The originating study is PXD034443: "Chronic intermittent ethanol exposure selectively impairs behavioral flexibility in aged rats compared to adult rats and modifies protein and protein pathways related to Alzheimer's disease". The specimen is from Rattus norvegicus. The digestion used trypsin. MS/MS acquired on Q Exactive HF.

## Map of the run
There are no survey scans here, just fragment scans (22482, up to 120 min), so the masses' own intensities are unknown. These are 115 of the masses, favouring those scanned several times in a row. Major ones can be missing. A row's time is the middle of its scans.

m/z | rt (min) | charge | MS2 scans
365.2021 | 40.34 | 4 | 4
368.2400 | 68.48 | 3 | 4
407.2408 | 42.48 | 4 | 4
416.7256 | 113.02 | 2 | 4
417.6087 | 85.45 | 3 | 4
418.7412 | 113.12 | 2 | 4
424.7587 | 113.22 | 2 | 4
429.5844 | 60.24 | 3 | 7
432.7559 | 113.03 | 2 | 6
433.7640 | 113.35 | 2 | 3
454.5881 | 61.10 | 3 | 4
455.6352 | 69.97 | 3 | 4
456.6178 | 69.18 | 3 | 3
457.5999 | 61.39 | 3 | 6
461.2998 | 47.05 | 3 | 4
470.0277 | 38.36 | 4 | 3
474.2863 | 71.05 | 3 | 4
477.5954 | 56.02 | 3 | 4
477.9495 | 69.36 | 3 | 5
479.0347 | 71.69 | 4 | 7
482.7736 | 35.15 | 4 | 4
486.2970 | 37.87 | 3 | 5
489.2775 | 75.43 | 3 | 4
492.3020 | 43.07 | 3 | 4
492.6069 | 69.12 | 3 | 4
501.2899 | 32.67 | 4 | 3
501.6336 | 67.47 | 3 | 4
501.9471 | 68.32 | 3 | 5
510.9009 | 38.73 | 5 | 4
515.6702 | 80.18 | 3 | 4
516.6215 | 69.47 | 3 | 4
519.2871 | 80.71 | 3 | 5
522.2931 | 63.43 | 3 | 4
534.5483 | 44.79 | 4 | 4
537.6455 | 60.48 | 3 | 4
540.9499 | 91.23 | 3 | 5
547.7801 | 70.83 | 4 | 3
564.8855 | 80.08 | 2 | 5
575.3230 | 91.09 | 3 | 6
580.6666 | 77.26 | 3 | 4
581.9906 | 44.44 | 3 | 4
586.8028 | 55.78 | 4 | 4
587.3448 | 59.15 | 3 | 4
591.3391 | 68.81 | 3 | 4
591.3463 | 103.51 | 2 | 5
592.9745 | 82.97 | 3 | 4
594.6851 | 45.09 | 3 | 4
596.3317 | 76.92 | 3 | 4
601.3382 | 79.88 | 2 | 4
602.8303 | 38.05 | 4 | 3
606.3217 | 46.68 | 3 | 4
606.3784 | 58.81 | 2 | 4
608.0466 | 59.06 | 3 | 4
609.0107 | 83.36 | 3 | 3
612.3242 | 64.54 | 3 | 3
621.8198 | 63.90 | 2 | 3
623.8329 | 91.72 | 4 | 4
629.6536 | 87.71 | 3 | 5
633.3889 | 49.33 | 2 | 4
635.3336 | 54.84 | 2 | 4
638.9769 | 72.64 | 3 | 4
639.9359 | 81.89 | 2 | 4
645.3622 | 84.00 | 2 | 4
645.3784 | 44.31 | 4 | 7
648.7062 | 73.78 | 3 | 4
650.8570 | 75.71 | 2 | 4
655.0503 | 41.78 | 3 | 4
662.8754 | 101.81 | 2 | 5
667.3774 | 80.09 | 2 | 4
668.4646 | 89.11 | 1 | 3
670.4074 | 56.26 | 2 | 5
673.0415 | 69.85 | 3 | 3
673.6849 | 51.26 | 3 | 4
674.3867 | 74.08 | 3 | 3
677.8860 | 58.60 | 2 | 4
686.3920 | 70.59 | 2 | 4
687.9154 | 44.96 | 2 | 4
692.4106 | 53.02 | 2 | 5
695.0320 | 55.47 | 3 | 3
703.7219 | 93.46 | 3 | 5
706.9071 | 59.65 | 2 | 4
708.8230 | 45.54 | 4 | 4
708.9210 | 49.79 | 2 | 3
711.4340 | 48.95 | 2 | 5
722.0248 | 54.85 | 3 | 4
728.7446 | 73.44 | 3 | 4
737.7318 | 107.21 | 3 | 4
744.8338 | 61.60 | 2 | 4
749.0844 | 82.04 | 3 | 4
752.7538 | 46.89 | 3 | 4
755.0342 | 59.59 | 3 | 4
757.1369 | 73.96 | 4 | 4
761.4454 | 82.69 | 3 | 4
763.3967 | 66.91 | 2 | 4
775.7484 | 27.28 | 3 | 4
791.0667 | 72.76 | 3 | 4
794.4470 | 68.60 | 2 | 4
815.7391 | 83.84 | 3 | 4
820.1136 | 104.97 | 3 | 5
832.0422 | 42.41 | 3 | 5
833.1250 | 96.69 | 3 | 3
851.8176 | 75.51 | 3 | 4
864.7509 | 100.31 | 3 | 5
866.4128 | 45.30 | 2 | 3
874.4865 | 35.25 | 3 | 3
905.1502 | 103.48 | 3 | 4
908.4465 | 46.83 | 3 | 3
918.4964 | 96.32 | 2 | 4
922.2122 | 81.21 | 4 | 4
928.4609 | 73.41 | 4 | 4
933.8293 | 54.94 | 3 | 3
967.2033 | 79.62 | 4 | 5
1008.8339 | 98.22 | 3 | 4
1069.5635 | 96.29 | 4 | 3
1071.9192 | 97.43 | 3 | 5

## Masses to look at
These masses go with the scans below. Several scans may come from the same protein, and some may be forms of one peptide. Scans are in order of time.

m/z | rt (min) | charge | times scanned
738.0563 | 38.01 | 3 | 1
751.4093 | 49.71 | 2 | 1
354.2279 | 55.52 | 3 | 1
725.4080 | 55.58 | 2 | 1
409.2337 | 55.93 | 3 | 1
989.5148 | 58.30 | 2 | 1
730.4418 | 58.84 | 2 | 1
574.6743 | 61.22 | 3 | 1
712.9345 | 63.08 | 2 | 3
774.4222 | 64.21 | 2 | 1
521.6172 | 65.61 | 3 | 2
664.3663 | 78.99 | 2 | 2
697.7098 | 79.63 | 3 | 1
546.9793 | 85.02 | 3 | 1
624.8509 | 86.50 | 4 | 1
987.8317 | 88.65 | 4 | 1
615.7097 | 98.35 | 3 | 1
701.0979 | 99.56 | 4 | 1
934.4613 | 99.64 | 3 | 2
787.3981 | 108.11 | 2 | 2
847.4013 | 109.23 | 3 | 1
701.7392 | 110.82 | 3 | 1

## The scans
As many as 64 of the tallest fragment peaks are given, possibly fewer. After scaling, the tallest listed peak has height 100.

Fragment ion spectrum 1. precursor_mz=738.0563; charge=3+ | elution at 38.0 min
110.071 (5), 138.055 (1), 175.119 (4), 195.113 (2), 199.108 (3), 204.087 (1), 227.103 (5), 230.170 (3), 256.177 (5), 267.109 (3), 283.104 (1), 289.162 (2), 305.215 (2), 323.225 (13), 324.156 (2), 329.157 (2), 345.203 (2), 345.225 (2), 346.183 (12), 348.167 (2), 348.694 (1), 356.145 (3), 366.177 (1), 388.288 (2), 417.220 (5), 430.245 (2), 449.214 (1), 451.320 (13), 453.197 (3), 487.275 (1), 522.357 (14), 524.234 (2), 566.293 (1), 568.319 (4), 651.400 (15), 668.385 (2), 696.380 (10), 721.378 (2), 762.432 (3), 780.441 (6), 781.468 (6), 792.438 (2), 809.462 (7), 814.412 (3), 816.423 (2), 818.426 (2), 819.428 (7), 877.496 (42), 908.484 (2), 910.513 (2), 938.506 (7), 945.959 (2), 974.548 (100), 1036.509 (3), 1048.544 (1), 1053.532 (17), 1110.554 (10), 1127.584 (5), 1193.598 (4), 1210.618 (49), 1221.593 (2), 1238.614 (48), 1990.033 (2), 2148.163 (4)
Assigned peaks:
974.548 → y6
1210.618 → a11
1238.614 → b11
877.496 → y5
1053.532 → b9
651.400 → y3
522.357 → y2
451.320 → y1
696.380 → b6
1110.554 → b10
938.506 → b8
809.462 → b7
781.468 → a7
780.441 → y4
227.103 → internal-PE
256.177 → b2
568.319 → b5
814.412 → y12-NH3++
453.197 → internal-PPEE
199.108 → internal-PE-CO
356.145 → internal-PEE
1036.509 → b9-NH3
762.432 → y4-H2O
1221.593 → b11-NH3
195.113 → internal-PP
324.156 → internal-PPE
668.385 → a6
524.234 → internal-PPEEA
792.438 → b7-NH3
305.215 → whole tag
910.513 → a8
430.245 → y5-H2O++
348.694 → b6++
Leading candidate: RVPSQQIEDGQPPEEAK[TMTpro]
Estimated confidence: very strong, 99%
Protein: Ankyrin 3 (Ank3, A0ABK0M8U1)

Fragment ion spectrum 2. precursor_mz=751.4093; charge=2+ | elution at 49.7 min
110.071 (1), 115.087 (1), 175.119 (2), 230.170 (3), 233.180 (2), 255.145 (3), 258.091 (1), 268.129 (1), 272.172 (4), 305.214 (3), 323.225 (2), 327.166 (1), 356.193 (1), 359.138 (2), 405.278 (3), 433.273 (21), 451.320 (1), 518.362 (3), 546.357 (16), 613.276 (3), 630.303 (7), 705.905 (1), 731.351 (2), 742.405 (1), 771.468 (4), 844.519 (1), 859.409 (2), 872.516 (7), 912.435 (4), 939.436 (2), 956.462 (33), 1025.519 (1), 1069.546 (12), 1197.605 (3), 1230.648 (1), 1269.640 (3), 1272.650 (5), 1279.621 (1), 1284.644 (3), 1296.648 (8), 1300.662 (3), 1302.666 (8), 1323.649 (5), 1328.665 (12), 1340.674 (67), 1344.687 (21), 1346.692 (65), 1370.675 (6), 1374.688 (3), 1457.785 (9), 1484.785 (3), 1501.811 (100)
Assigned peaks:
1501.811 → p
956.462 → y8
433.273 → b1
546.357 → b2
1069.546 → y9
872.516 → b5
630.303 → y5
771.468 → b4
272.172 → y2
255.145 → y2-NH3
518.362 → a2
405.278 → a1
305.214 → whole tag
613.276 → y5-NH3
731.351 → y6
939.436 → y8-NH3
175.119 → y1
359.138 → internal-TPC[Carbamidomethyl]
859.409 → y7
742.405 → p-H2O++
327.166 → internal-PQT
844.519 → a5
356.193 → y3-NH3
1230.648 → b8
Leading candidate: [TMTpro]-QLPQTPC[Carbamidomethyl]TPR
Estimated confidence: very strong, 99%
Protein: Voltage-dependent P/Q-type calcium channel subunit alpha (Cacna1a, A0A0G2JXK1)

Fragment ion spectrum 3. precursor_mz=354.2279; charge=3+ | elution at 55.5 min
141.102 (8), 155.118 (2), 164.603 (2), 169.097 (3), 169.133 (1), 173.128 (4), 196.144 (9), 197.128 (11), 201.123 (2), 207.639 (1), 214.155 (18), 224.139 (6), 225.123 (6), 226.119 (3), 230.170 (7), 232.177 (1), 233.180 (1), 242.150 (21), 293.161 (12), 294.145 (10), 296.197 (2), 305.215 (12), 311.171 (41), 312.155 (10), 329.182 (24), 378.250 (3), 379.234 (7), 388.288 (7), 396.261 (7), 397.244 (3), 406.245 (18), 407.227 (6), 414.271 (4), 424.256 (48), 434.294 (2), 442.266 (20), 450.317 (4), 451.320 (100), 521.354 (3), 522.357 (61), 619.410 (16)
Assigned peaks:
451.320 → y1
522.357 → y2
424.256 → b4-H2O
311.171 → b3-H2O
329.182 → b3
242.150 → b2
442.266 → b4
214.155 → a2
619.410 → y3
305.215 → whole tag
312.155 → b3-NH3
141.102 → internal-PA-CO
224.139 → b2-H2O
225.123 → b2-NH3
173.128 → internal-IS-CO
414.271 → a4
169.097 → internal-PA
201.123 → internal-IS
434.294 → y1-NH3
Leading candidate: QISLPAK[TMTpro]
Estimated confidence: very strong, 99%
Protein: Mitochondrial glutamate carrier 1 (Slc25a22, A0A0G2K5L2)

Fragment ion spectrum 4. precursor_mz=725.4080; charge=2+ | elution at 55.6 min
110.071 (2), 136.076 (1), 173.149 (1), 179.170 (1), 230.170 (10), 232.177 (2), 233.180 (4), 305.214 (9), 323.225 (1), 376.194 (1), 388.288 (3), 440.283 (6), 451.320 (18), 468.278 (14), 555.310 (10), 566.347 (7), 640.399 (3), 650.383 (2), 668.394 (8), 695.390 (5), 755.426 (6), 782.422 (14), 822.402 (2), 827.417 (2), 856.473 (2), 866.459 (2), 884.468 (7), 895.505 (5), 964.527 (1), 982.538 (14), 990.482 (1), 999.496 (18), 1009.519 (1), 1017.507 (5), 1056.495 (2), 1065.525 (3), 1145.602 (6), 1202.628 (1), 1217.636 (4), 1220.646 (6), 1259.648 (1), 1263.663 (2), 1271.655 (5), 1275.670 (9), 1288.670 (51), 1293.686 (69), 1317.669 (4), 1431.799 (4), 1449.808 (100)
Assigned peaks:
1449.808 → p
999.496 → b6
451.320 → y1
468.278 → b1
782.422 → y4
982.538 → y6
555.310 → b2
305.214 → whole tag
668.394 → b3
566.347 → y2
884.468 → b5
755.426 → b4
440.283 → a1
695.390 → y3
895.505 → y5
640.399 → a3
650.383 → b3-H2O
866.459 → b5-H2O
856.473 → a5
136.076 → Y immonium
964.527 → y6-H2O
Leading candidate: [TMTpro]-YSLSEDK[TMTpro]
Estimated confidence: very strong, 99%
Protein: Plexin-A4 (Plxna4, D3ZES7)

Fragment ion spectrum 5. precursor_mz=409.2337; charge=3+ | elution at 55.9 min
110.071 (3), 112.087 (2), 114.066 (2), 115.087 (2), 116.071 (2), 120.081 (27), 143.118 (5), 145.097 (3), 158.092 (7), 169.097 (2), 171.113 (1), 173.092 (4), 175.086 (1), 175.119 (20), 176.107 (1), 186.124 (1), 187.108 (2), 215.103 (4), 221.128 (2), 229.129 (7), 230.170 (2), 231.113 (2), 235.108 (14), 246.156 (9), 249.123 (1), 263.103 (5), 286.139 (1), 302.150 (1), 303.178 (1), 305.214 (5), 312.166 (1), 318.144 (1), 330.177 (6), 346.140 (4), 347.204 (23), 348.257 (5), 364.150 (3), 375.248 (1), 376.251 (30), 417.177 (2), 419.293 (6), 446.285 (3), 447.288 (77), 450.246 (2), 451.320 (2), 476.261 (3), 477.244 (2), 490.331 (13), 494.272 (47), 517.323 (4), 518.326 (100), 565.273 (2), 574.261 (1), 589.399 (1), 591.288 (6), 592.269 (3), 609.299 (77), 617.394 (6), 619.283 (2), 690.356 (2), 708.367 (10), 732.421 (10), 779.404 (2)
Assigned peaks:
518.326 → b3
447.288 → b2
609.299 → y5
494.272 → y4
376.251 → b1
120.081 → F immonium
347.204 → y3
175.119 → y1
235.108 → internal-DF-CO
490.331 → a3
708.367 → y6
732.421 → b5
246.156 → y2
158.092 → y1-NH3
229.129 → y2-NH3
419.293 → a2
617.394 → b4
330.177 → y3-NH3
591.288 → y5-H2O
348.257 → a1
305.214 → whole tag
263.103 → internal-DF
143.118 → internal-AV-CO
215.103 → internal-VD
346.140 → internal-DFT-H2O
173.092 → internal-TA
476.261 → y4-H2O
592.269 → y5-NH3
145.097 → internal-TA-CO
364.150 → internal-DFT
187.108 → internal-VD-CO
477.244 → y4-NH3
690.356 → y6-H2O
221.128 → internal-FT-CO
779.404 → y7
112.087 → R-NH3 immonium
231.113 → internal-FT-H2O
171.113 → internal-AV
589.399 → a4
249.123 → internal-FT
286.139 → internal-AVD
Leading candidate: [TMTpro]-AAAVDFTAR
Estimated confidence: very strong, 99%
Protein: Ankyrin 3 (Ank3, A0ABK0M8U1)

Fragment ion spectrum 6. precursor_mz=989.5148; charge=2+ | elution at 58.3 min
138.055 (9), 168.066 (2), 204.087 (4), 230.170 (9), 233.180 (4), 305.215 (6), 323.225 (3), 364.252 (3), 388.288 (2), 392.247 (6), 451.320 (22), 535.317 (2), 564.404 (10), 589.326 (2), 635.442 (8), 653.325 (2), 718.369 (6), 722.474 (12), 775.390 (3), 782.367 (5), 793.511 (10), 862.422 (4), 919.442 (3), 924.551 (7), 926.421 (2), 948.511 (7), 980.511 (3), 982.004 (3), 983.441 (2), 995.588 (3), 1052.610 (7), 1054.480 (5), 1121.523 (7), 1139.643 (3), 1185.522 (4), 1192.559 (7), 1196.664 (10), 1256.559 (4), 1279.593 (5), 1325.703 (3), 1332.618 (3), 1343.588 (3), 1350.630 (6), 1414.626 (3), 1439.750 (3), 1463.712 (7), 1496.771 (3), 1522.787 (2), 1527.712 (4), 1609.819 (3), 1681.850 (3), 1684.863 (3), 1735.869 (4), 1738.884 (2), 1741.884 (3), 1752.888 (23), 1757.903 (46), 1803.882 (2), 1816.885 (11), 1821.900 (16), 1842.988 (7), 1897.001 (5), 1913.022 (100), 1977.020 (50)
Assigned peaks:
451.320 → y1
722.474 → y4
1196.664 → y10
793.511 → y5
564.404 → y2
635.442 → y3
1192.559 → b10-CH4SO
1121.523 → b9-CH4SO
1463.712 → b13-CH4SO
924.551 → y6
1052.610 → y8
305.215 → whole tag
392.247 → b1
1350.630 → b12-CH4SO
718.369 → b4-CH4SO
1279.593 → b11-CH4SO
782.367 → b4
1054.480 → b8
1256.559 → b10
1185.522 → b9
1527.712 → b13
862.422 → b6-CH4SO
1343.588 → b11
980.511 → p-H2O++
1139.643 → y9
364.252 → a1
775.390 → b5-CH4SO
1439.750 → y12
1325.703 → y11
995.588 → y7
919.442 → b7-CH4SO
1414.626 → b12
589.326 → b3-CH4SO
1522.787 → y13-CH4SO
926.421 → b6
653.325 → b3
983.441 → b7
Leading candidate: [TMTpro]-SM[Oxidation]NEGSGAMASALK[TMTpro]
Estimated confidence: very strong, 99%
Protein: Mannose-6-phosphate isomerase (Mpi, Q68FX1)

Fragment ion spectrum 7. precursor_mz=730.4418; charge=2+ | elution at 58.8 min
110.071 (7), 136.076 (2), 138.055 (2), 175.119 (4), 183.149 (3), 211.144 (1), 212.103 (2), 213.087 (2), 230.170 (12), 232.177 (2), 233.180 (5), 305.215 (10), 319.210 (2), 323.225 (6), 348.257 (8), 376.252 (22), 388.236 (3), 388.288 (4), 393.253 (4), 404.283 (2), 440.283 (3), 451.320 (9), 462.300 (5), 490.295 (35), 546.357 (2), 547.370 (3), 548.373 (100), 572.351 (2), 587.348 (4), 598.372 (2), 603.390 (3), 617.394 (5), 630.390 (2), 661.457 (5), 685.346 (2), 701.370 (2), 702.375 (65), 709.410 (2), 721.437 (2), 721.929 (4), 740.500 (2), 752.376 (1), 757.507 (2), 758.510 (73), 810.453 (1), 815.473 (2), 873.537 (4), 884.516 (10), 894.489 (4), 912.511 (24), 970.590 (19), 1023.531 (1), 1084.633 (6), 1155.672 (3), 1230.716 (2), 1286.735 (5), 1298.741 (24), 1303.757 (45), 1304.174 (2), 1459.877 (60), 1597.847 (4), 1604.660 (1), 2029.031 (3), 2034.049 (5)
Assigned peaks:
548.373 → y2
758.510 → y4
702.375 → b4
1459.877 → p
490.295 → b2
912.511 → b6
376.252 → b1
970.590 → y6
305.215 → whole tag
884.516 → a6
451.320 → y1
348.257 → a1
1084.633 → y7
462.300 → a2
661.457 → y3
721.929 → p-NH3++
587.348 → b3
873.537 → y5
183.149 → internal-PL-CO
212.103 → internal-NP
213.087 → internal-PD
740.500 → y4-H2O
685.346 → b4-NH3
721.437 → p-H2O++
211.144 → internal-PL
Leading candidate: [TMTpro]-ANPDPLPK[TMTpro]
Estimated confidence: very strong, 99%
Protein: Voltage-dependent P/Q-type calcium channel subunit alpha (Cacna1a, A0A0G2JXK1)

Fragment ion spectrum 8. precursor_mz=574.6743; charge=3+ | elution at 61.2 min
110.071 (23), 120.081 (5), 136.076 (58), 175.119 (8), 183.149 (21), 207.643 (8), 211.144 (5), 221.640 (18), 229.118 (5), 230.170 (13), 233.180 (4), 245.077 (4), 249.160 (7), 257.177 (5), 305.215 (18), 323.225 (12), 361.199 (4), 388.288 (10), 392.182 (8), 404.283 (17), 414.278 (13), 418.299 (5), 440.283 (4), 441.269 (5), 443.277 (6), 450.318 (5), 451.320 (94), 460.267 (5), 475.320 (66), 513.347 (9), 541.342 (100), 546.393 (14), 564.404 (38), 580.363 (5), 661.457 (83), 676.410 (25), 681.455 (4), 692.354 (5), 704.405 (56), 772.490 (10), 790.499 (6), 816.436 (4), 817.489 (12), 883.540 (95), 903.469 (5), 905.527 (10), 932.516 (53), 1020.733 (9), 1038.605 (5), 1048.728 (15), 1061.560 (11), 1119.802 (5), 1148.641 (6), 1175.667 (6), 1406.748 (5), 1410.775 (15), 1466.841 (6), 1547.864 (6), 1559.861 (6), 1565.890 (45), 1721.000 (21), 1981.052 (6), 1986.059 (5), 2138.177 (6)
Assigned peaks:
541.342 → b2
451.320 → y1
661.457 → y3
136.076 → Y immonium
704.405 → b3
932.516 → b5
564.404 → y2
676.410 → a3
110.071 → H immonium
183.149 → internal-PI-CO
305.215 → whole tag
221.640 → b1++
546.393 → y2-H2O
414.278 → a1
817.489 → b4
1061.560 → b6
772.490 → y4-H2O
905.527 → y5
513.347 → a2
392.182 → internal-YLD
790.499 → y4
229.118 → internal-LD
211.144 → internal-PI
245.077 → internal-DE
Leading candidate: [TMTpro]-HVYLDEPIK[TMTpro]
Estimated confidence: very strong, 99%
Protein: Sarcolemmal membrane-associated protein (Slmap, P0C219)

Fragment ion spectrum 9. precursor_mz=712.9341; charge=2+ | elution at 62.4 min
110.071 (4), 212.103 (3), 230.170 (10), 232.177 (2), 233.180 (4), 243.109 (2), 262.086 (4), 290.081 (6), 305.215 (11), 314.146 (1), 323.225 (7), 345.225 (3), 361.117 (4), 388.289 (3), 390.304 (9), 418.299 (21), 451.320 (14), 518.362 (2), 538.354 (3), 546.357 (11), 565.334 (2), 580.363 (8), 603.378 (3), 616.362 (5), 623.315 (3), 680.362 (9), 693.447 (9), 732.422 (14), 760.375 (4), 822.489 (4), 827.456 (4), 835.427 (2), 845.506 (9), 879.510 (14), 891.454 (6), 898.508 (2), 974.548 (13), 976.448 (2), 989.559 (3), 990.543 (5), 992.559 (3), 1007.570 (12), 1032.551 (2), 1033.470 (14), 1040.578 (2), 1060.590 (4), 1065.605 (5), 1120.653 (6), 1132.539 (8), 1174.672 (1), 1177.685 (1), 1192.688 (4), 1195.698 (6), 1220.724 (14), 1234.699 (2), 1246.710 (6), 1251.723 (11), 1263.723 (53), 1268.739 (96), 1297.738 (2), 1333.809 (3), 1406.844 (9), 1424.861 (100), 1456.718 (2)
Assigned peaks:
1424.861 → p
418.299 → b1
451.320 → y1
879.510 → y5
732.422 → b4
974.548 → b6
1007.570 → y6
546.357 → b2
305.215 → whole tag
845.506 → b5
390.304 → a1
693.447 → y3
580.363 → y2
990.543 → y6-NH3
822.489 → y4
603.378 → b3
989.559 → y6-H2O
518.362 → a2
Leading candidate: [TMTpro]-LQGELEK[TMTpro]
Estimated confidence: strong, 90%
Could also be: [TMTpro]-IQGELEK[TMTpro] (very weak, 10%)
Protein: a variant or close relative of Sarcolemmal membrane-associated protein (Slmap, P0C219)

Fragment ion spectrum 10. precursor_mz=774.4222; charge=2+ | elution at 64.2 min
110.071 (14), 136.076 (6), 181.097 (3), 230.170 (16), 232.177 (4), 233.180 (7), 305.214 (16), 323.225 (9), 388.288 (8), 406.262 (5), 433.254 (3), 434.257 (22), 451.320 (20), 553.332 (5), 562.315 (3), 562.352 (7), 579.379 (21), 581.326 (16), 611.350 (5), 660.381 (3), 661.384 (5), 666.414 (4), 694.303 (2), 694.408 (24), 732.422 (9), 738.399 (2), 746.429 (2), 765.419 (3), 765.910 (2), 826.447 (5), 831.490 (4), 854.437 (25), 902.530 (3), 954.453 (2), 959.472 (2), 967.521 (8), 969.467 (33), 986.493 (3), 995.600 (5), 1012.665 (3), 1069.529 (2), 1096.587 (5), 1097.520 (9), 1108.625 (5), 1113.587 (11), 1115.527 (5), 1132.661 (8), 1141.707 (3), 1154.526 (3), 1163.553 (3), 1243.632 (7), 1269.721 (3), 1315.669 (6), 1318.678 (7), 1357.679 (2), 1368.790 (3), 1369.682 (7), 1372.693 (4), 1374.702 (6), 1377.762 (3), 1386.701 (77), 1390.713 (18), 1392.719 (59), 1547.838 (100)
Assigned peaks:
1547.838 → p
969.467 → b5
854.437 → b4
694.408 → b3
434.257 → b1
579.379 → y2
451.320 → y1
305.214 → whole tag
581.326 → b2
1097.520 → b6
967.521 → y5
562.352 → y2-NH3
826.447 → a4
406.262 → a1
553.332 → a2
1096.587 → y6-H2O
666.414 → a3
765.419 → p-H2O++
1069.529 → a6
765.910 → p-NH3++
Leading candidate: [TMTpro]-EFLC[Carbamidomethyl]DQK[TMTpro]
Estimated confidence: very strong, 99%
Protein: Allograft inflammatory factor 1-like (Aif1l, A0ABK0LGL3)

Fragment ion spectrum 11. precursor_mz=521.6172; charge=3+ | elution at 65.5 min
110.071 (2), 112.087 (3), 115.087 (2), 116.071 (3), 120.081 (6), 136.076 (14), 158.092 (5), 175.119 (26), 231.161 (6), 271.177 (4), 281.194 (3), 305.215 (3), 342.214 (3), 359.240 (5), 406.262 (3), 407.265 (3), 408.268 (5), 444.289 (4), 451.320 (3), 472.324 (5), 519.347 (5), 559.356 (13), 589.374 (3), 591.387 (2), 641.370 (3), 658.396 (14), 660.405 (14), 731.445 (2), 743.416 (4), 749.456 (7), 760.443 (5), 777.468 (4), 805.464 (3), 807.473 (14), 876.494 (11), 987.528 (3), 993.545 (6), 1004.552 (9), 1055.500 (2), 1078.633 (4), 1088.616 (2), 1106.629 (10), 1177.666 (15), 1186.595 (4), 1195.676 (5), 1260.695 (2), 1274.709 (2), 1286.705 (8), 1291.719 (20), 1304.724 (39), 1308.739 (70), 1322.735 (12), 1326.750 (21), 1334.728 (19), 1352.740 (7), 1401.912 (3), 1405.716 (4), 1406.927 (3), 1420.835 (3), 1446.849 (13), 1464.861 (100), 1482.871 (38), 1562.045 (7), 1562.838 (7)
Assigned peaks:
175.119 → y1
1177.666 → b8-H3PO4
807.473 → y7
658.396 → b3-H3PO4
660.405 → y6
559.356 → y5
876.494 → y8-H3PO4
1106.629 → b7-H3PO4
1004.552 → y9-H3PO4
1562.838 → p
231.161 → b1++
993.545 → b6-H3PO4
120.081 → F immonium
158.092 → y1-NH3
359.240 → y3
472.324 → y4
271.177 → y2-NH3
1186.595 → b7-H2O
305.215 → whole tag
112.087 → R-NH3 immonium
589.374 → b2
805.464 → b4-H3PO4
342.214 → y3-NH3
Leading candidate: [TMTpro]-RQS[Phospho]FTSLALR
Estimated confidence: very strong, 99%
Protein: Ankyrin 3 (Ank3, A0ABK0M8U1)

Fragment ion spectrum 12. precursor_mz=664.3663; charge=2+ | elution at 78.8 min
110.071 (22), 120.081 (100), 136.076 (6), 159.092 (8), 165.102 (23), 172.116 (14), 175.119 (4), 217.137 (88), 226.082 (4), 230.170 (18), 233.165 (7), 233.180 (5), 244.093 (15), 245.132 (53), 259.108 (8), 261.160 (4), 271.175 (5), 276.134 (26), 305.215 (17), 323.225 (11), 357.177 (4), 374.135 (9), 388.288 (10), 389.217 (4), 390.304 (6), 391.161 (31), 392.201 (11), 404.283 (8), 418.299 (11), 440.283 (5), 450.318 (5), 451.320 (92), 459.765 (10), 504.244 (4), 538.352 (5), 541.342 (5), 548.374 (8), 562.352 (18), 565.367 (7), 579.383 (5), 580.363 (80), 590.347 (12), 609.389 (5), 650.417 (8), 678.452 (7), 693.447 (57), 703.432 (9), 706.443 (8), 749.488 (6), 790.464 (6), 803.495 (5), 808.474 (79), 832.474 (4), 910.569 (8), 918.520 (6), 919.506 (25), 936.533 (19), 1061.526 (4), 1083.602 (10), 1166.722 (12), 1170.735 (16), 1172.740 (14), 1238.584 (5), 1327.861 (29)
Assigned peaks:
120.081 → F immonium
451.320 → y1
217.137 → a2
580.363 → y2
808.474 → y4
693.447 → y3
245.132 → b2
391.161 → internal-FQD
276.134 → internal-FQ
919.506 → y5-NH3
936.533 → y5
562.352 → y2-H2O
305.215 → whole tag
244.093 → internal-QD
392.201 → b3
1083.602 → y6
459.765 → y5-H2O++
233.165 → internal-LF-CO
790.464 → y4-H2O
918.520 → y5-H2O
504.244 → internal-LFQD
261.160 → internal-LF
357.177 → internal-QDL
389.217 → internal-LFQ
Leading candidate: MLFQDLEK[TMTpro]
Estimated confidence: very strong, 99%
Protein: Glutamate receptor 1 (Gria1, P19490)

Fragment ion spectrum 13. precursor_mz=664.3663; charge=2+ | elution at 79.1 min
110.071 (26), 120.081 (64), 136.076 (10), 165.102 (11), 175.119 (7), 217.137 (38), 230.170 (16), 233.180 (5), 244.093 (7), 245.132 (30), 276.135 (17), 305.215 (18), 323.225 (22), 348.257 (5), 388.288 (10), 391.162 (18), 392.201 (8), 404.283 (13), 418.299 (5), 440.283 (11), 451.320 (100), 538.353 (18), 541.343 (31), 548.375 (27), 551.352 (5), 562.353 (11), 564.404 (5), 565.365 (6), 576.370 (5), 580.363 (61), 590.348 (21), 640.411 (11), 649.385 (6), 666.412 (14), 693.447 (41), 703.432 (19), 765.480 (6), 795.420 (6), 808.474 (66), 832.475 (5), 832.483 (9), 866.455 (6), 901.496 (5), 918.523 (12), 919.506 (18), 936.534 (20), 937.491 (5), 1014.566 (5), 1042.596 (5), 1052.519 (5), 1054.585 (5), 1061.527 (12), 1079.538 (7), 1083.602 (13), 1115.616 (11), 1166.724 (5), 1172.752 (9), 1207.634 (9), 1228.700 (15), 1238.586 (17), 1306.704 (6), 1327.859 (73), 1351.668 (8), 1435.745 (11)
Same precursor as scan 12 and at about the same time. Shared peaks include scan 12's b2, b3, y1, y2, y3, y4, y5 and y6.
Assigned peaks:
451.320 → y1
808.474 → y4
120.081 → F immonium
580.363 → y2
693.447 → y3
217.137 → a2
245.132 → b2
936.534 → y5
919.506 → y5-NH3
391.162 → internal-FQD
305.215 → whole tag
276.135 → internal-FQ
1083.602 → y6
918.523 → y5-H2O
562.353 → y2-H2O
392.201 → b3
244.093 → internal-QD
Leading candidate: MLFQDLEK[TMTpro]
Estimated confidence: very strong, 99%
Protein: Glutamate receptor 1 (Gria1, P19490)

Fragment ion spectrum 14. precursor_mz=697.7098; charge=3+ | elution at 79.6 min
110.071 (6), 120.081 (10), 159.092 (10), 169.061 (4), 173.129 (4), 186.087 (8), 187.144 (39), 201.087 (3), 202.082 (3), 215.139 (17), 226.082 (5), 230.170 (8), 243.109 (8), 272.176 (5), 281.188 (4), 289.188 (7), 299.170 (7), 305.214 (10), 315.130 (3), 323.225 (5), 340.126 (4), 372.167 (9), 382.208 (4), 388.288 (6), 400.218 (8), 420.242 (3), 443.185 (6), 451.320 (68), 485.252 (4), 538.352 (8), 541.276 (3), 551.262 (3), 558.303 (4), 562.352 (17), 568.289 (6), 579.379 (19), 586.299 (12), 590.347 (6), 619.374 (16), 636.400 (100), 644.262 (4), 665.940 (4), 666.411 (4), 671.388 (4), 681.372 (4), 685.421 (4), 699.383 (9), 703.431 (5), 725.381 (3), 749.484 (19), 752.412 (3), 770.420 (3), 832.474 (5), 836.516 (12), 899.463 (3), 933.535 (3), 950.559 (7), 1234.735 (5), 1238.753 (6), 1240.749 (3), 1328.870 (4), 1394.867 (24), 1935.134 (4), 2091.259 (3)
Assigned peaks:
636.400 → y3
451.320 → y1
187.144 → a2
579.379 → y2
749.484 → y4
215.139 → b2
562.352 → y2-NH3
619.374 → y3-NH3
586.299 → b5
836.516 → y5
159.092 → W immonium
305.214 → whole tag
699.383 → b6
372.167 → internal-GQW
400.218 → b4
186.087 → internal-GQ
243.109 → internal-NQ
950.559 → y6
299.170 → internal-LGQ
568.289 → b5-H2O
558.303 → a5
382.208 → b4-H2O
681.372 → b6-H2O
671.388 → a6
485.252 → internal-LGQW
770.420 → b7
899.463 → b8
933.535 → y6-NH3
202.082 → internal-NS
315.130 → internal-AEN
201.087 → internal-AE
752.412 → b7-H2O
Leading candidate: TLGQWIAENQNSLGQK[TMTpro]
Estimated confidence: very strong, 99%
Protein: Mannose-6-phosphate isomerase (Mpi, Q68FX1)

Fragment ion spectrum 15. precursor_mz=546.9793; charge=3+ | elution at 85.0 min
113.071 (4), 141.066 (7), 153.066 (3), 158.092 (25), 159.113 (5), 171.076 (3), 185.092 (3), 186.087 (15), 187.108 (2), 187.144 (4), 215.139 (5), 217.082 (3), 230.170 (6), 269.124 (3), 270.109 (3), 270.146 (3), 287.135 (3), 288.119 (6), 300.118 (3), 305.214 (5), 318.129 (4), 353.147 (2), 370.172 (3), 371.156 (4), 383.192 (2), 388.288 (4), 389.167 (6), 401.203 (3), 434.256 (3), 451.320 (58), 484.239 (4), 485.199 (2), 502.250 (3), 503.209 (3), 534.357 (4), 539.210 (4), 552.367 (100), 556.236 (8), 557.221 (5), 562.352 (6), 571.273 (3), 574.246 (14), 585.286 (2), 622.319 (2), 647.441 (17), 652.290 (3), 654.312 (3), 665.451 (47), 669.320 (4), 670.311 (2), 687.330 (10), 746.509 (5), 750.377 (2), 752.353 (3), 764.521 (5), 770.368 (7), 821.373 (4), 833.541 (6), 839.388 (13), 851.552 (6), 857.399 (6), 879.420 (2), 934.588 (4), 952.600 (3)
Assigned peaks:
552.367 → y2
451.320 → y1
665.451 → y3
158.092 → a2
647.441 → y3-H2O
186.087 → b2
574.246 → b6
687.330 → b7
556.236 → b6-H2O
770.368 → b8-H2O
857.399 → b9-H2O
288.119 → internal-TDA
851.552 → y5
833.541 → y5-H2O
389.167 → internal-ATTD
305.214 → whole tag
557.221 → b6-NH3
159.113 → internal-SV-CO
764.521 → y4
215.139 → internal-LT
746.509 → y4-H2O
669.320 → b7-H2O
371.156 → b4-NH3
534.357 → y2-H2O
187.144 → internal-LT-CO
318.129 → internal-TTD
934.588 → y6-H2O
952.600 → y6
287.135 → b3
503.209 → b5
300.118 → internal-TTD-H2O
401.203 → internal-TDAL
269.124 → b3-H2O
270.109 → b3-NH3
370.172 → b4-H2O
217.082 → internal-TD
485.199 → b5-H2O
187.108 → internal-SV
Leading candidate: NATTDALTSVLTK[TMTpro]
Estimated confidence: very strong, 99%
Protein: Ankyrin 3 (Ank3, A0ABK0M8U1)

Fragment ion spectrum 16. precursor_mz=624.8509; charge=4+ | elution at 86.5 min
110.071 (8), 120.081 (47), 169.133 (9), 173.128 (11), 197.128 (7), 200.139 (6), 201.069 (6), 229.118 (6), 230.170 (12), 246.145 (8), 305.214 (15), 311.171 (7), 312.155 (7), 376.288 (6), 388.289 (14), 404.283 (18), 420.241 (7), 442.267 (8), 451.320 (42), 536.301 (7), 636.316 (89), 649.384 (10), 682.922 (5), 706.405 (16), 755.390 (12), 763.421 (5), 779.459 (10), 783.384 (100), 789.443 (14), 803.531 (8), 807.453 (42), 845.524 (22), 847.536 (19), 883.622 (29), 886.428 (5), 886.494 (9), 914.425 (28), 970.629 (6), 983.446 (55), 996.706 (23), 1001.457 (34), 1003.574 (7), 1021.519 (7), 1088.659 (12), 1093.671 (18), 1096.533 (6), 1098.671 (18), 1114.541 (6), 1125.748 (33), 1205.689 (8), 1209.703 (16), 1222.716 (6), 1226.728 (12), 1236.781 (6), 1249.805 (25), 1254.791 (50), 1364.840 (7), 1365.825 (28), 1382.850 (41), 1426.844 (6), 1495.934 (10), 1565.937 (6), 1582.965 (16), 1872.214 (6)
Assigned peaks:
783.384 → b4
636.316 → b3
983.446 → b6-H2O
1254.791 → y5
120.081 → F immonium
451.320 → y1
1382.850 → y6
1001.457 → b6
1125.748 → y4
883.622 → y2
914.425 → b5
1365.825 → y6-NH3
996.706 → y3
1582.965 → y8
305.214 → whole tag
755.390 → a4
1495.934 → y7
420.241 → b1
1364.840 → y6-H2O
1236.781 → y5-H2O
1096.533 → b7-H2O
1114.541 → b7
1565.937 → y8-NH3
682.922 → y6-H2O++
886.428 → a5
Leading candidate: [TMTpro]-DTDFMSLQEELK[TMTpro]K[TMTpro]
Estimated confidence: very strong, 99%
Protein: Sarcolemmal membrane-associated protein (Slmap, P0C219)

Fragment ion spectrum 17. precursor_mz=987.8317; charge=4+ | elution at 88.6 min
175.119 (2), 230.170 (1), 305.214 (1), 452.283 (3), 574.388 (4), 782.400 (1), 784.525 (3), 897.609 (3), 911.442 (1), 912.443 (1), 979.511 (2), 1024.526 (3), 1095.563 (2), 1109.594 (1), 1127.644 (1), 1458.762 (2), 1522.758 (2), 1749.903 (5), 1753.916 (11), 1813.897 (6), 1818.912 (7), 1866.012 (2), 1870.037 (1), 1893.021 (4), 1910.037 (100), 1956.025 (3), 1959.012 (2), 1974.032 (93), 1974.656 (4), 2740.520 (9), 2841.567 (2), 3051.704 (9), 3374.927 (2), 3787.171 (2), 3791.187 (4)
Assigned peaks: no assignments
Leading candidate: unidentified

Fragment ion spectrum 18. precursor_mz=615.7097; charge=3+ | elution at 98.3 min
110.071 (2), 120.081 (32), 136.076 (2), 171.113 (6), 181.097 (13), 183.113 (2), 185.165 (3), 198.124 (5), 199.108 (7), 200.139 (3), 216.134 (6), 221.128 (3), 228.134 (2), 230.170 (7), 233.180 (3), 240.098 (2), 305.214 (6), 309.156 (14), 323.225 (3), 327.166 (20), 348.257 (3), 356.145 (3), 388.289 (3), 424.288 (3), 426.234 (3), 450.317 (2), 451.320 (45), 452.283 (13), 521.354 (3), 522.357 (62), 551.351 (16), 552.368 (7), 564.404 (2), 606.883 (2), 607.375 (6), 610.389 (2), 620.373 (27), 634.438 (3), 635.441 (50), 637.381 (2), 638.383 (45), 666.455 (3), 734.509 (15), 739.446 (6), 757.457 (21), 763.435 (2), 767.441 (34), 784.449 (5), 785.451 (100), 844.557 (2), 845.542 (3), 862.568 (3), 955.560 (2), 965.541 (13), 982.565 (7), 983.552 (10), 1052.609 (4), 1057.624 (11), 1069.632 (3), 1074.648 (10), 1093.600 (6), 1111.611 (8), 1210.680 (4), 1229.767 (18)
Assigned peaks:
785.451 → b4
522.357 → y2
635.441 → y3
451.320 → y1
638.383 → b3
767.441 → b4-H2O
120.081 → F immonium
620.373 → b3-H2O
757.457 → a4
327.166 → internal-PTQ
551.351 → b2
734.509 → y4
309.156 → internal-PTQ-H2O
181.097 → internal-PT-H2O
452.283 → b1
965.541 → b6-H2O
983.552 → b6
1111.611 → b7
199.108 → internal-PT
305.214 → whole tag
1093.600 → b7-H2O
171.113 → internal-PT-CO
1210.680 → b8
200.139 → internal-QV-CO
845.542 → y5-NH3
426.234 → internal-PTQV
862.568 → y5
424.288 → a1
955.560 → a6
228.134 → internal-QV
610.389 → a3
Leading candidate: [TMTpro]-FVSFPTQVLAK[TMTpro]
Estimated confidence: very strong, 99%
Protein: Adenosine 3'-phospho 5'-phosphosulfate transporter 1 (Slc35b2, F7FLA1)

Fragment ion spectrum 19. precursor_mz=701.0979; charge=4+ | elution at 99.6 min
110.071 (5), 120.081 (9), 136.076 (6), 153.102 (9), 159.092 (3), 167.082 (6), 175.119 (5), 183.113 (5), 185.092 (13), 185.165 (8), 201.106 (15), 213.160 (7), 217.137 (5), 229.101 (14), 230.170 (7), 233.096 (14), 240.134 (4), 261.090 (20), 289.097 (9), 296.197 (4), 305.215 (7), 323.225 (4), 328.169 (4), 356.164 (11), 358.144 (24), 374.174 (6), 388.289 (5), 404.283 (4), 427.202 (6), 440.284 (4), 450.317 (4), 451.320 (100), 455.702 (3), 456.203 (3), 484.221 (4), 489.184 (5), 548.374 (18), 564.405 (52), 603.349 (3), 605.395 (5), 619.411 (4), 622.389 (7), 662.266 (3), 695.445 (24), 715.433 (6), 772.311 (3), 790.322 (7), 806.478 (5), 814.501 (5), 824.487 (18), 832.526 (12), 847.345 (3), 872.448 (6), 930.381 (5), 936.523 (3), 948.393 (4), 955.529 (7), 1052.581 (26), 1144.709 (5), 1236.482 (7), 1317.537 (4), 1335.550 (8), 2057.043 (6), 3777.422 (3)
Assigned peaks:
451.320 → y1
564.405 → y2
1052.581 → y6
695.445 → y3
358.144 → internal-PME
261.090 → b2
824.487 → y4
201.106 → internal-PM-CO
229.101 → internal-PM
233.096 → a2
356.164 → b3-H2O
289.097 → internal-C[Carbamidomethyl]Q
185.165 → internal-VI-CO
1335.550 → b13
305.215 → whole tag
790.322 → b8
213.160 → internal-VI
955.529 → y5
1236.482 → b12
374.174 → b3
427.202 → b4-H2O
489.184 → internal-PMEM
806.478 → y4-H2O
930.381 → b10-H2O
1317.537 → b13-H2O
948.393 → b10
440.284 → internal-QVIV
484.221 → b5-H2O
847.345 → b9
662.266 → b6
772.311 → b8-H2O
Leading candidate: EMLAGC[Carbamidomethyl]GAGTC[Carbamidomethyl]QVIVTTPMEMLK[TMTpro]
Estimated confidence: very strong, 99%
Protein: Mitochondrial glutamate carrier 1 (Slc25a22, A0A0G2K5L2)

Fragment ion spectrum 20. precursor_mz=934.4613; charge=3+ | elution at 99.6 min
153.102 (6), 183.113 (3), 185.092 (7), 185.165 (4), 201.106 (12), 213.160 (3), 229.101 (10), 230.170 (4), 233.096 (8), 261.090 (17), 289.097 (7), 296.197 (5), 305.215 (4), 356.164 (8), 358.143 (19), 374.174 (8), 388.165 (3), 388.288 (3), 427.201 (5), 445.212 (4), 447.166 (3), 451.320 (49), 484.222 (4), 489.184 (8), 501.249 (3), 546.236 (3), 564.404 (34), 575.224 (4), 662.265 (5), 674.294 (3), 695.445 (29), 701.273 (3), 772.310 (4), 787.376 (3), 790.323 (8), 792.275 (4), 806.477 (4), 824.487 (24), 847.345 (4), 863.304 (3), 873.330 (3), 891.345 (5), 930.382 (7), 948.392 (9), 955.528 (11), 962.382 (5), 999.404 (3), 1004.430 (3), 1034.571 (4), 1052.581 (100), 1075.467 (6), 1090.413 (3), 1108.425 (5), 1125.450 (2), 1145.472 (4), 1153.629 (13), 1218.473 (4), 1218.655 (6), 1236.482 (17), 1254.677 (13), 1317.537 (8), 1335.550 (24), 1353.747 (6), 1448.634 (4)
The same neutral mass as scan 19, at another charge and at about the same time. Recurring here: scan 19's b12, b13, y1, y2, y3, y4, y5 and y6.
Assigned peaks:
1052.581 → y6
451.320 → y1
564.404 → y2
695.445 → y3
824.487 → y4
1335.550 → b13
358.143 → internal-PME
1236.482 → b12
261.090 → b2
1254.677 → y8
1153.629 → y7
201.106 → internal-PM-CO
955.528 → y5
229.101 → internal-PM
948.392 → b10
1317.537 → b13-H2O
356.164 → b3-H2O
233.096 → a2
790.323 → b8
489.184 → internal-PMEM
374.174 → b3
289.097 → internal-C[Carbamidomethyl]Q
930.382 → b10-H2O
1353.747 → y9
427.201 → b4-H2O
662.265 → b6
1108.425 → b11
1448.634 → b14
772.310 → b8-H2O
1218.473 → b12-H2O
445.212 → b4
1034.571 → y6-H2O
484.222 → b5-H2O
806.477 → y4-H2O
847.345 → b9
185.165 → internal-VI-CO
305.215 → whole tag
388.165 → internal-C[Carbamidomethyl]QV
1090.413 → b11-H2O
447.166 → internal-GTC[Carbamidomethyl]Q
701.273 → b7-H2O
213.160 → internal-VI
501.249 → internal-C[Carbamidomethyl]QVI
Leading candidate: EMLAGC[Carbamidomethyl]GAGTC[Carbamidomethyl]QVIVTTPMEMLK[TMTpro]
Estimated confidence: very strong, 99%
Protein: Mitochondrial glutamate carrier 1 (Slc25a22, A0A0G2K5L2)

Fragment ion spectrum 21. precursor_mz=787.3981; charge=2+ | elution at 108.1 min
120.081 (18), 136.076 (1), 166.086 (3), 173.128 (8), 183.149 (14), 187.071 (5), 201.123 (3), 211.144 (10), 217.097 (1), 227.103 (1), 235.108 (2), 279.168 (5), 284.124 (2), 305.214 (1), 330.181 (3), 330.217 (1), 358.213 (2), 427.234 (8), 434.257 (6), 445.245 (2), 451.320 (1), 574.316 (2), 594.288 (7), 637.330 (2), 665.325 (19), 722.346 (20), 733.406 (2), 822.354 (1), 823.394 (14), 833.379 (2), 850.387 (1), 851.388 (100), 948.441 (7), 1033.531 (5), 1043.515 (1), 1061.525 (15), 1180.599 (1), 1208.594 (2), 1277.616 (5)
Assigned peaks:
851.388 → b5
722.346 → b4
665.325 → b3
120.081 → F immonium
1061.525 → b7
183.149 → internal-PL-CO
823.394 → a5
211.144 → internal-PL
173.128 → internal-SL-CO
594.288 → b2
948.441 → b6
434.257 → b1
1277.616 → b9-H2O
1033.531 → a7
279.168 → y2
187.071 → internal-GE
201.123 → internal-SL
166.086 → y1
358.213 → internal-PLF
445.245 → internal-PLFS
284.124 → internal-GEP
637.330 → a3
833.379 → b5-H2O
235.108 → internal-FS
1208.594 → b8
217.097 → internal-FS-H2O
1043.515 → b7-H2O
1180.599 → a8
227.103 → internal-EP
305.214 → whole tag
Leading candidate: [TMTpro]-EC[Carbamidomethyl]AGEPLFSLF
Estimated confidence: very strong, 99%
Protein: Plexin-A4 (Plxna4, D3ZES7)

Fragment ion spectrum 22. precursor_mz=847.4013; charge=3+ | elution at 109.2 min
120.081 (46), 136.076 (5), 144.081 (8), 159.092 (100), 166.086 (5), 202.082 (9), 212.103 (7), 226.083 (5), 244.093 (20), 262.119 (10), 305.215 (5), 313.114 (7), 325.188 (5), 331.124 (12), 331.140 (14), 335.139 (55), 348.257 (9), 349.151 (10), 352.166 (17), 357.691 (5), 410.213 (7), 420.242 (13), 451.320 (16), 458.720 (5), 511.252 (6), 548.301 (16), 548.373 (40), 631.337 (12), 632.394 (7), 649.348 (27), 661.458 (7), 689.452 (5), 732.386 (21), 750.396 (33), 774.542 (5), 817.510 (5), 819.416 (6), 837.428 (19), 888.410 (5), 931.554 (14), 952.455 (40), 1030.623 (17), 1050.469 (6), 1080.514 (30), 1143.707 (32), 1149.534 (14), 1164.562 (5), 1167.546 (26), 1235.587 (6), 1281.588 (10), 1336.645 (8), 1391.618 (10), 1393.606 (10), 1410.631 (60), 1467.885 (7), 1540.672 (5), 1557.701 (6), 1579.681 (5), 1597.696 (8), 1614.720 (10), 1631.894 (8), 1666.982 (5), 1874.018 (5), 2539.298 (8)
Assigned peaks:
159.092 → W immonium
1410.631 → b10
120.081 → F immonium
952.455 → b6
750.396 → b4
1080.514 → b7
649.348 → b3
1167.546 → b8
732.386 → b4-H2O
244.093 → internal-DQ
837.428 → b5
352.166 → y2
548.301 → b2
1149.534 → b8-H2O
331.140 → internal-FNS-H2O
420.242 → b1
631.337 → b3-H2O
331.124 → internal-SDQ
1614.720 → b12
1393.606 → b10-NH3
262.119 → internal-FN
349.151 → internal-FNS
1281.588 → b9
202.082 → internal-SN
1597.696 → b12-NH3
313.114 → internal-SDQ-H2O
819.416 → b5-H2O
1557.701 → b11
1540.672 → b11-NH3
305.215 → whole tag
166.086 → y1
Leading candidate: [TMTpro]-DQTTSDQSNEFGIFNSLWF
Estimated confidence: very strong, 99%
Protein: Glutamate receptor 1 (Gria1, P19490)

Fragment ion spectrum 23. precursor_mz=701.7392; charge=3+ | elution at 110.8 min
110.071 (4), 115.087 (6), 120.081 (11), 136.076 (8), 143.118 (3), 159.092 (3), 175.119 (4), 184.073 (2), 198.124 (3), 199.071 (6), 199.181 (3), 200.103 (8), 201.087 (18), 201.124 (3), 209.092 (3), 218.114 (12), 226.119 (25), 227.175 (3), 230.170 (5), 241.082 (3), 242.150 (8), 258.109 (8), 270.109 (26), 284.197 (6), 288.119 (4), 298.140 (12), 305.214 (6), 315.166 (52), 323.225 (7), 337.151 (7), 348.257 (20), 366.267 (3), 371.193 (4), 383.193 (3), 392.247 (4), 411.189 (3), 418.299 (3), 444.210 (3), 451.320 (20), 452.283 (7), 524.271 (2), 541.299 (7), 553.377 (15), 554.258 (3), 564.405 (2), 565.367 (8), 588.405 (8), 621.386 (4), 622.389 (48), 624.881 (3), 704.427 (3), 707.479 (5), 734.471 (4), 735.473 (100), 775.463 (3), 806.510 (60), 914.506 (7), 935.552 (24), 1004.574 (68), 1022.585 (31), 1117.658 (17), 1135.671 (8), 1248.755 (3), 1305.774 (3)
Assigned peaks:
735.473 → b4
1004.574 → b7-H2O
806.510 → b5
315.166 → y3
622.389 → b3
1022.585 → b7
270.109 → internal-AES-H2O
226.119 → internal-PQ
935.552 → b6
201.087 → y2-NH3
1117.658 → b8-H2O
218.114 → y2
298.140 → y3-NH3
120.081 → F immonium
200.103 → y2-H2O
1135.671 → b8
565.367 → b2
242.150 → internal-LQ
258.109 → internal-QE
452.283 → b1
284.197 → internal-LGI
305.214 → whole tag
707.479 → a4
371.193 → internal-LQE
288.119 → internal-AES
199.181 → internal-LL-CO
1305.774 → b10
227.175 → internal-LL
201.124 → internal-SL
198.124 → internal-PQ-CO
1248.755 → b9
444.210 → y4
554.258 → y5-H2O
Leading candidate: [TMTpro]-FLGIAESLLGLLQEPQA
Estimated confidence: very strong, 99%
Protein: Mitochondrial glutamate carrier 1 (Slc25a22, A0A0G2K5L2)

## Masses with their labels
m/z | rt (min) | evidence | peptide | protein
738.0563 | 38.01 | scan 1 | RVPSQQIEDGQPPEEAK[TMTpro] | Ank3
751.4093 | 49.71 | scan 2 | [TMTpro]-QLPQTPC[Carbamidomethyl]TPR | Cacna1a
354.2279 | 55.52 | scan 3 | QISLPAK[TMTpro] | Slc25a22
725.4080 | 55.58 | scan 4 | [TMTpro]-YSLSEDK[TMTpro] | Plxna4
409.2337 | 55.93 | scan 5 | [TMTpro]-AAAVDFTAR | Ank3
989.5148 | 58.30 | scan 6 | [TMTpro]-SM[Oxidation]NEGSGAMASALK[TMTpro] | Mpi
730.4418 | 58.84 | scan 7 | [TMTpro]-ANPDPLPK[TMTpro] | Cacna1a
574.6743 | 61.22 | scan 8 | [TMTpro]-HVYLDEPIK[TMTpro] | Slmap
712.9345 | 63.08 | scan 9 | [TMTpro]-LQGELEK[TMTpro] | a variant or close relative of Slmap
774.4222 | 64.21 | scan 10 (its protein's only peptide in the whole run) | [TMTpro]-EFLC[Carbamidomethyl]DQK[TMTpro] | Aif1l (rests on one peptide)
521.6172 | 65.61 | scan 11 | [TMTpro]-RQS[Phospho]FTSLALR | Ank3
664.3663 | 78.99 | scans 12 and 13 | MLFQDLEK[TMTpro] | Gria1
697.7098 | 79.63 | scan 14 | TLGQWIAENQNSLGQK[TMTpro] | Mpi
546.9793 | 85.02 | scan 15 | NATTDALTSVLTK[TMTpro] | Ank3
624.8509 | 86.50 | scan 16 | [TMTpro]-DTDFMSLQEELK[TMTpro]K[TMTpro] | Slmap
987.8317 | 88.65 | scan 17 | no label | -
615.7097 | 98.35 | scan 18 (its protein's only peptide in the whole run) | [TMTpro]-FVSFPTQVLAK[TMTpro] | Slc35b2 (rests on one peptide)
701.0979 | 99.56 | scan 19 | EMLAGC[Carbamidomethyl]GAGTC[Carbamidomethyl]QVIVTTPMEMLK[TMTpro] | Slc25a22
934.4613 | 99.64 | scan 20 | EMLAGC[Carbamidomethyl]GAGTC[Carbamidomethyl]QVIVTTPMEMLK[TMTpro] | Slc25a22
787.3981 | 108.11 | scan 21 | [TMTpro]-EC[Carbamidomethyl]AGEPLFSLF | Plxna4
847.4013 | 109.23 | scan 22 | [TMTpro]-DQTTSDQSNEFGIFNSLWF | Gria1
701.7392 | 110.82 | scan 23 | [TMTpro]-FLGIAESLLGLLQEPQA | Slc25a22

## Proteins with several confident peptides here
- Scans 1, 5, 11 and 15: 4 peptides of Ankyrin 3 (Ank3, A0ABK0M8U1). These scans cover residues 241-249, 1418-1427, 2630-2646 and 4064-4076 of its 4292 residues.
- Scans 2 and 7: 2 peptides of Voltage-dependent P/Q-type calcium channel subunit alpha (Cacna1a, A0A0G2JXK1). These scans cover residues 1229-1236 and 2327-2336 of its 2458 residues.
- Scans 3, 19, 20 and 23: 3 peptides of Mitochondrial glutamate carrier 1 (Slc25a22, A0A0G2K5L2). These scans cover residues 5-11, 106-128 and 307-323 of its 323 residues.
- Scans 4 and 21: 2 peptides of Plexin-A4 (Plxna4, D3ZES7). These scans cover residues 1451-1461 and 1482-1488 of its 1893 residues.
- Scans 6 and 14: 2 peptides of Mannose-6-phosphate isomerase (Mpi, Q68FX1). These scans cover residues 70-85 and 182-195 of its 423 residues.
- Scans 8, 9 and 16: 3 peptides of Sarcolemmal membrane-associated protein (Slmap, P0C219) or of its close relatives.
- Scans 12, 13 and 22: 2 peptides of Glutamate receptor 1 (Gria1, P19490). These scans cover residues 187-194 and 575-593 of its 907 residues.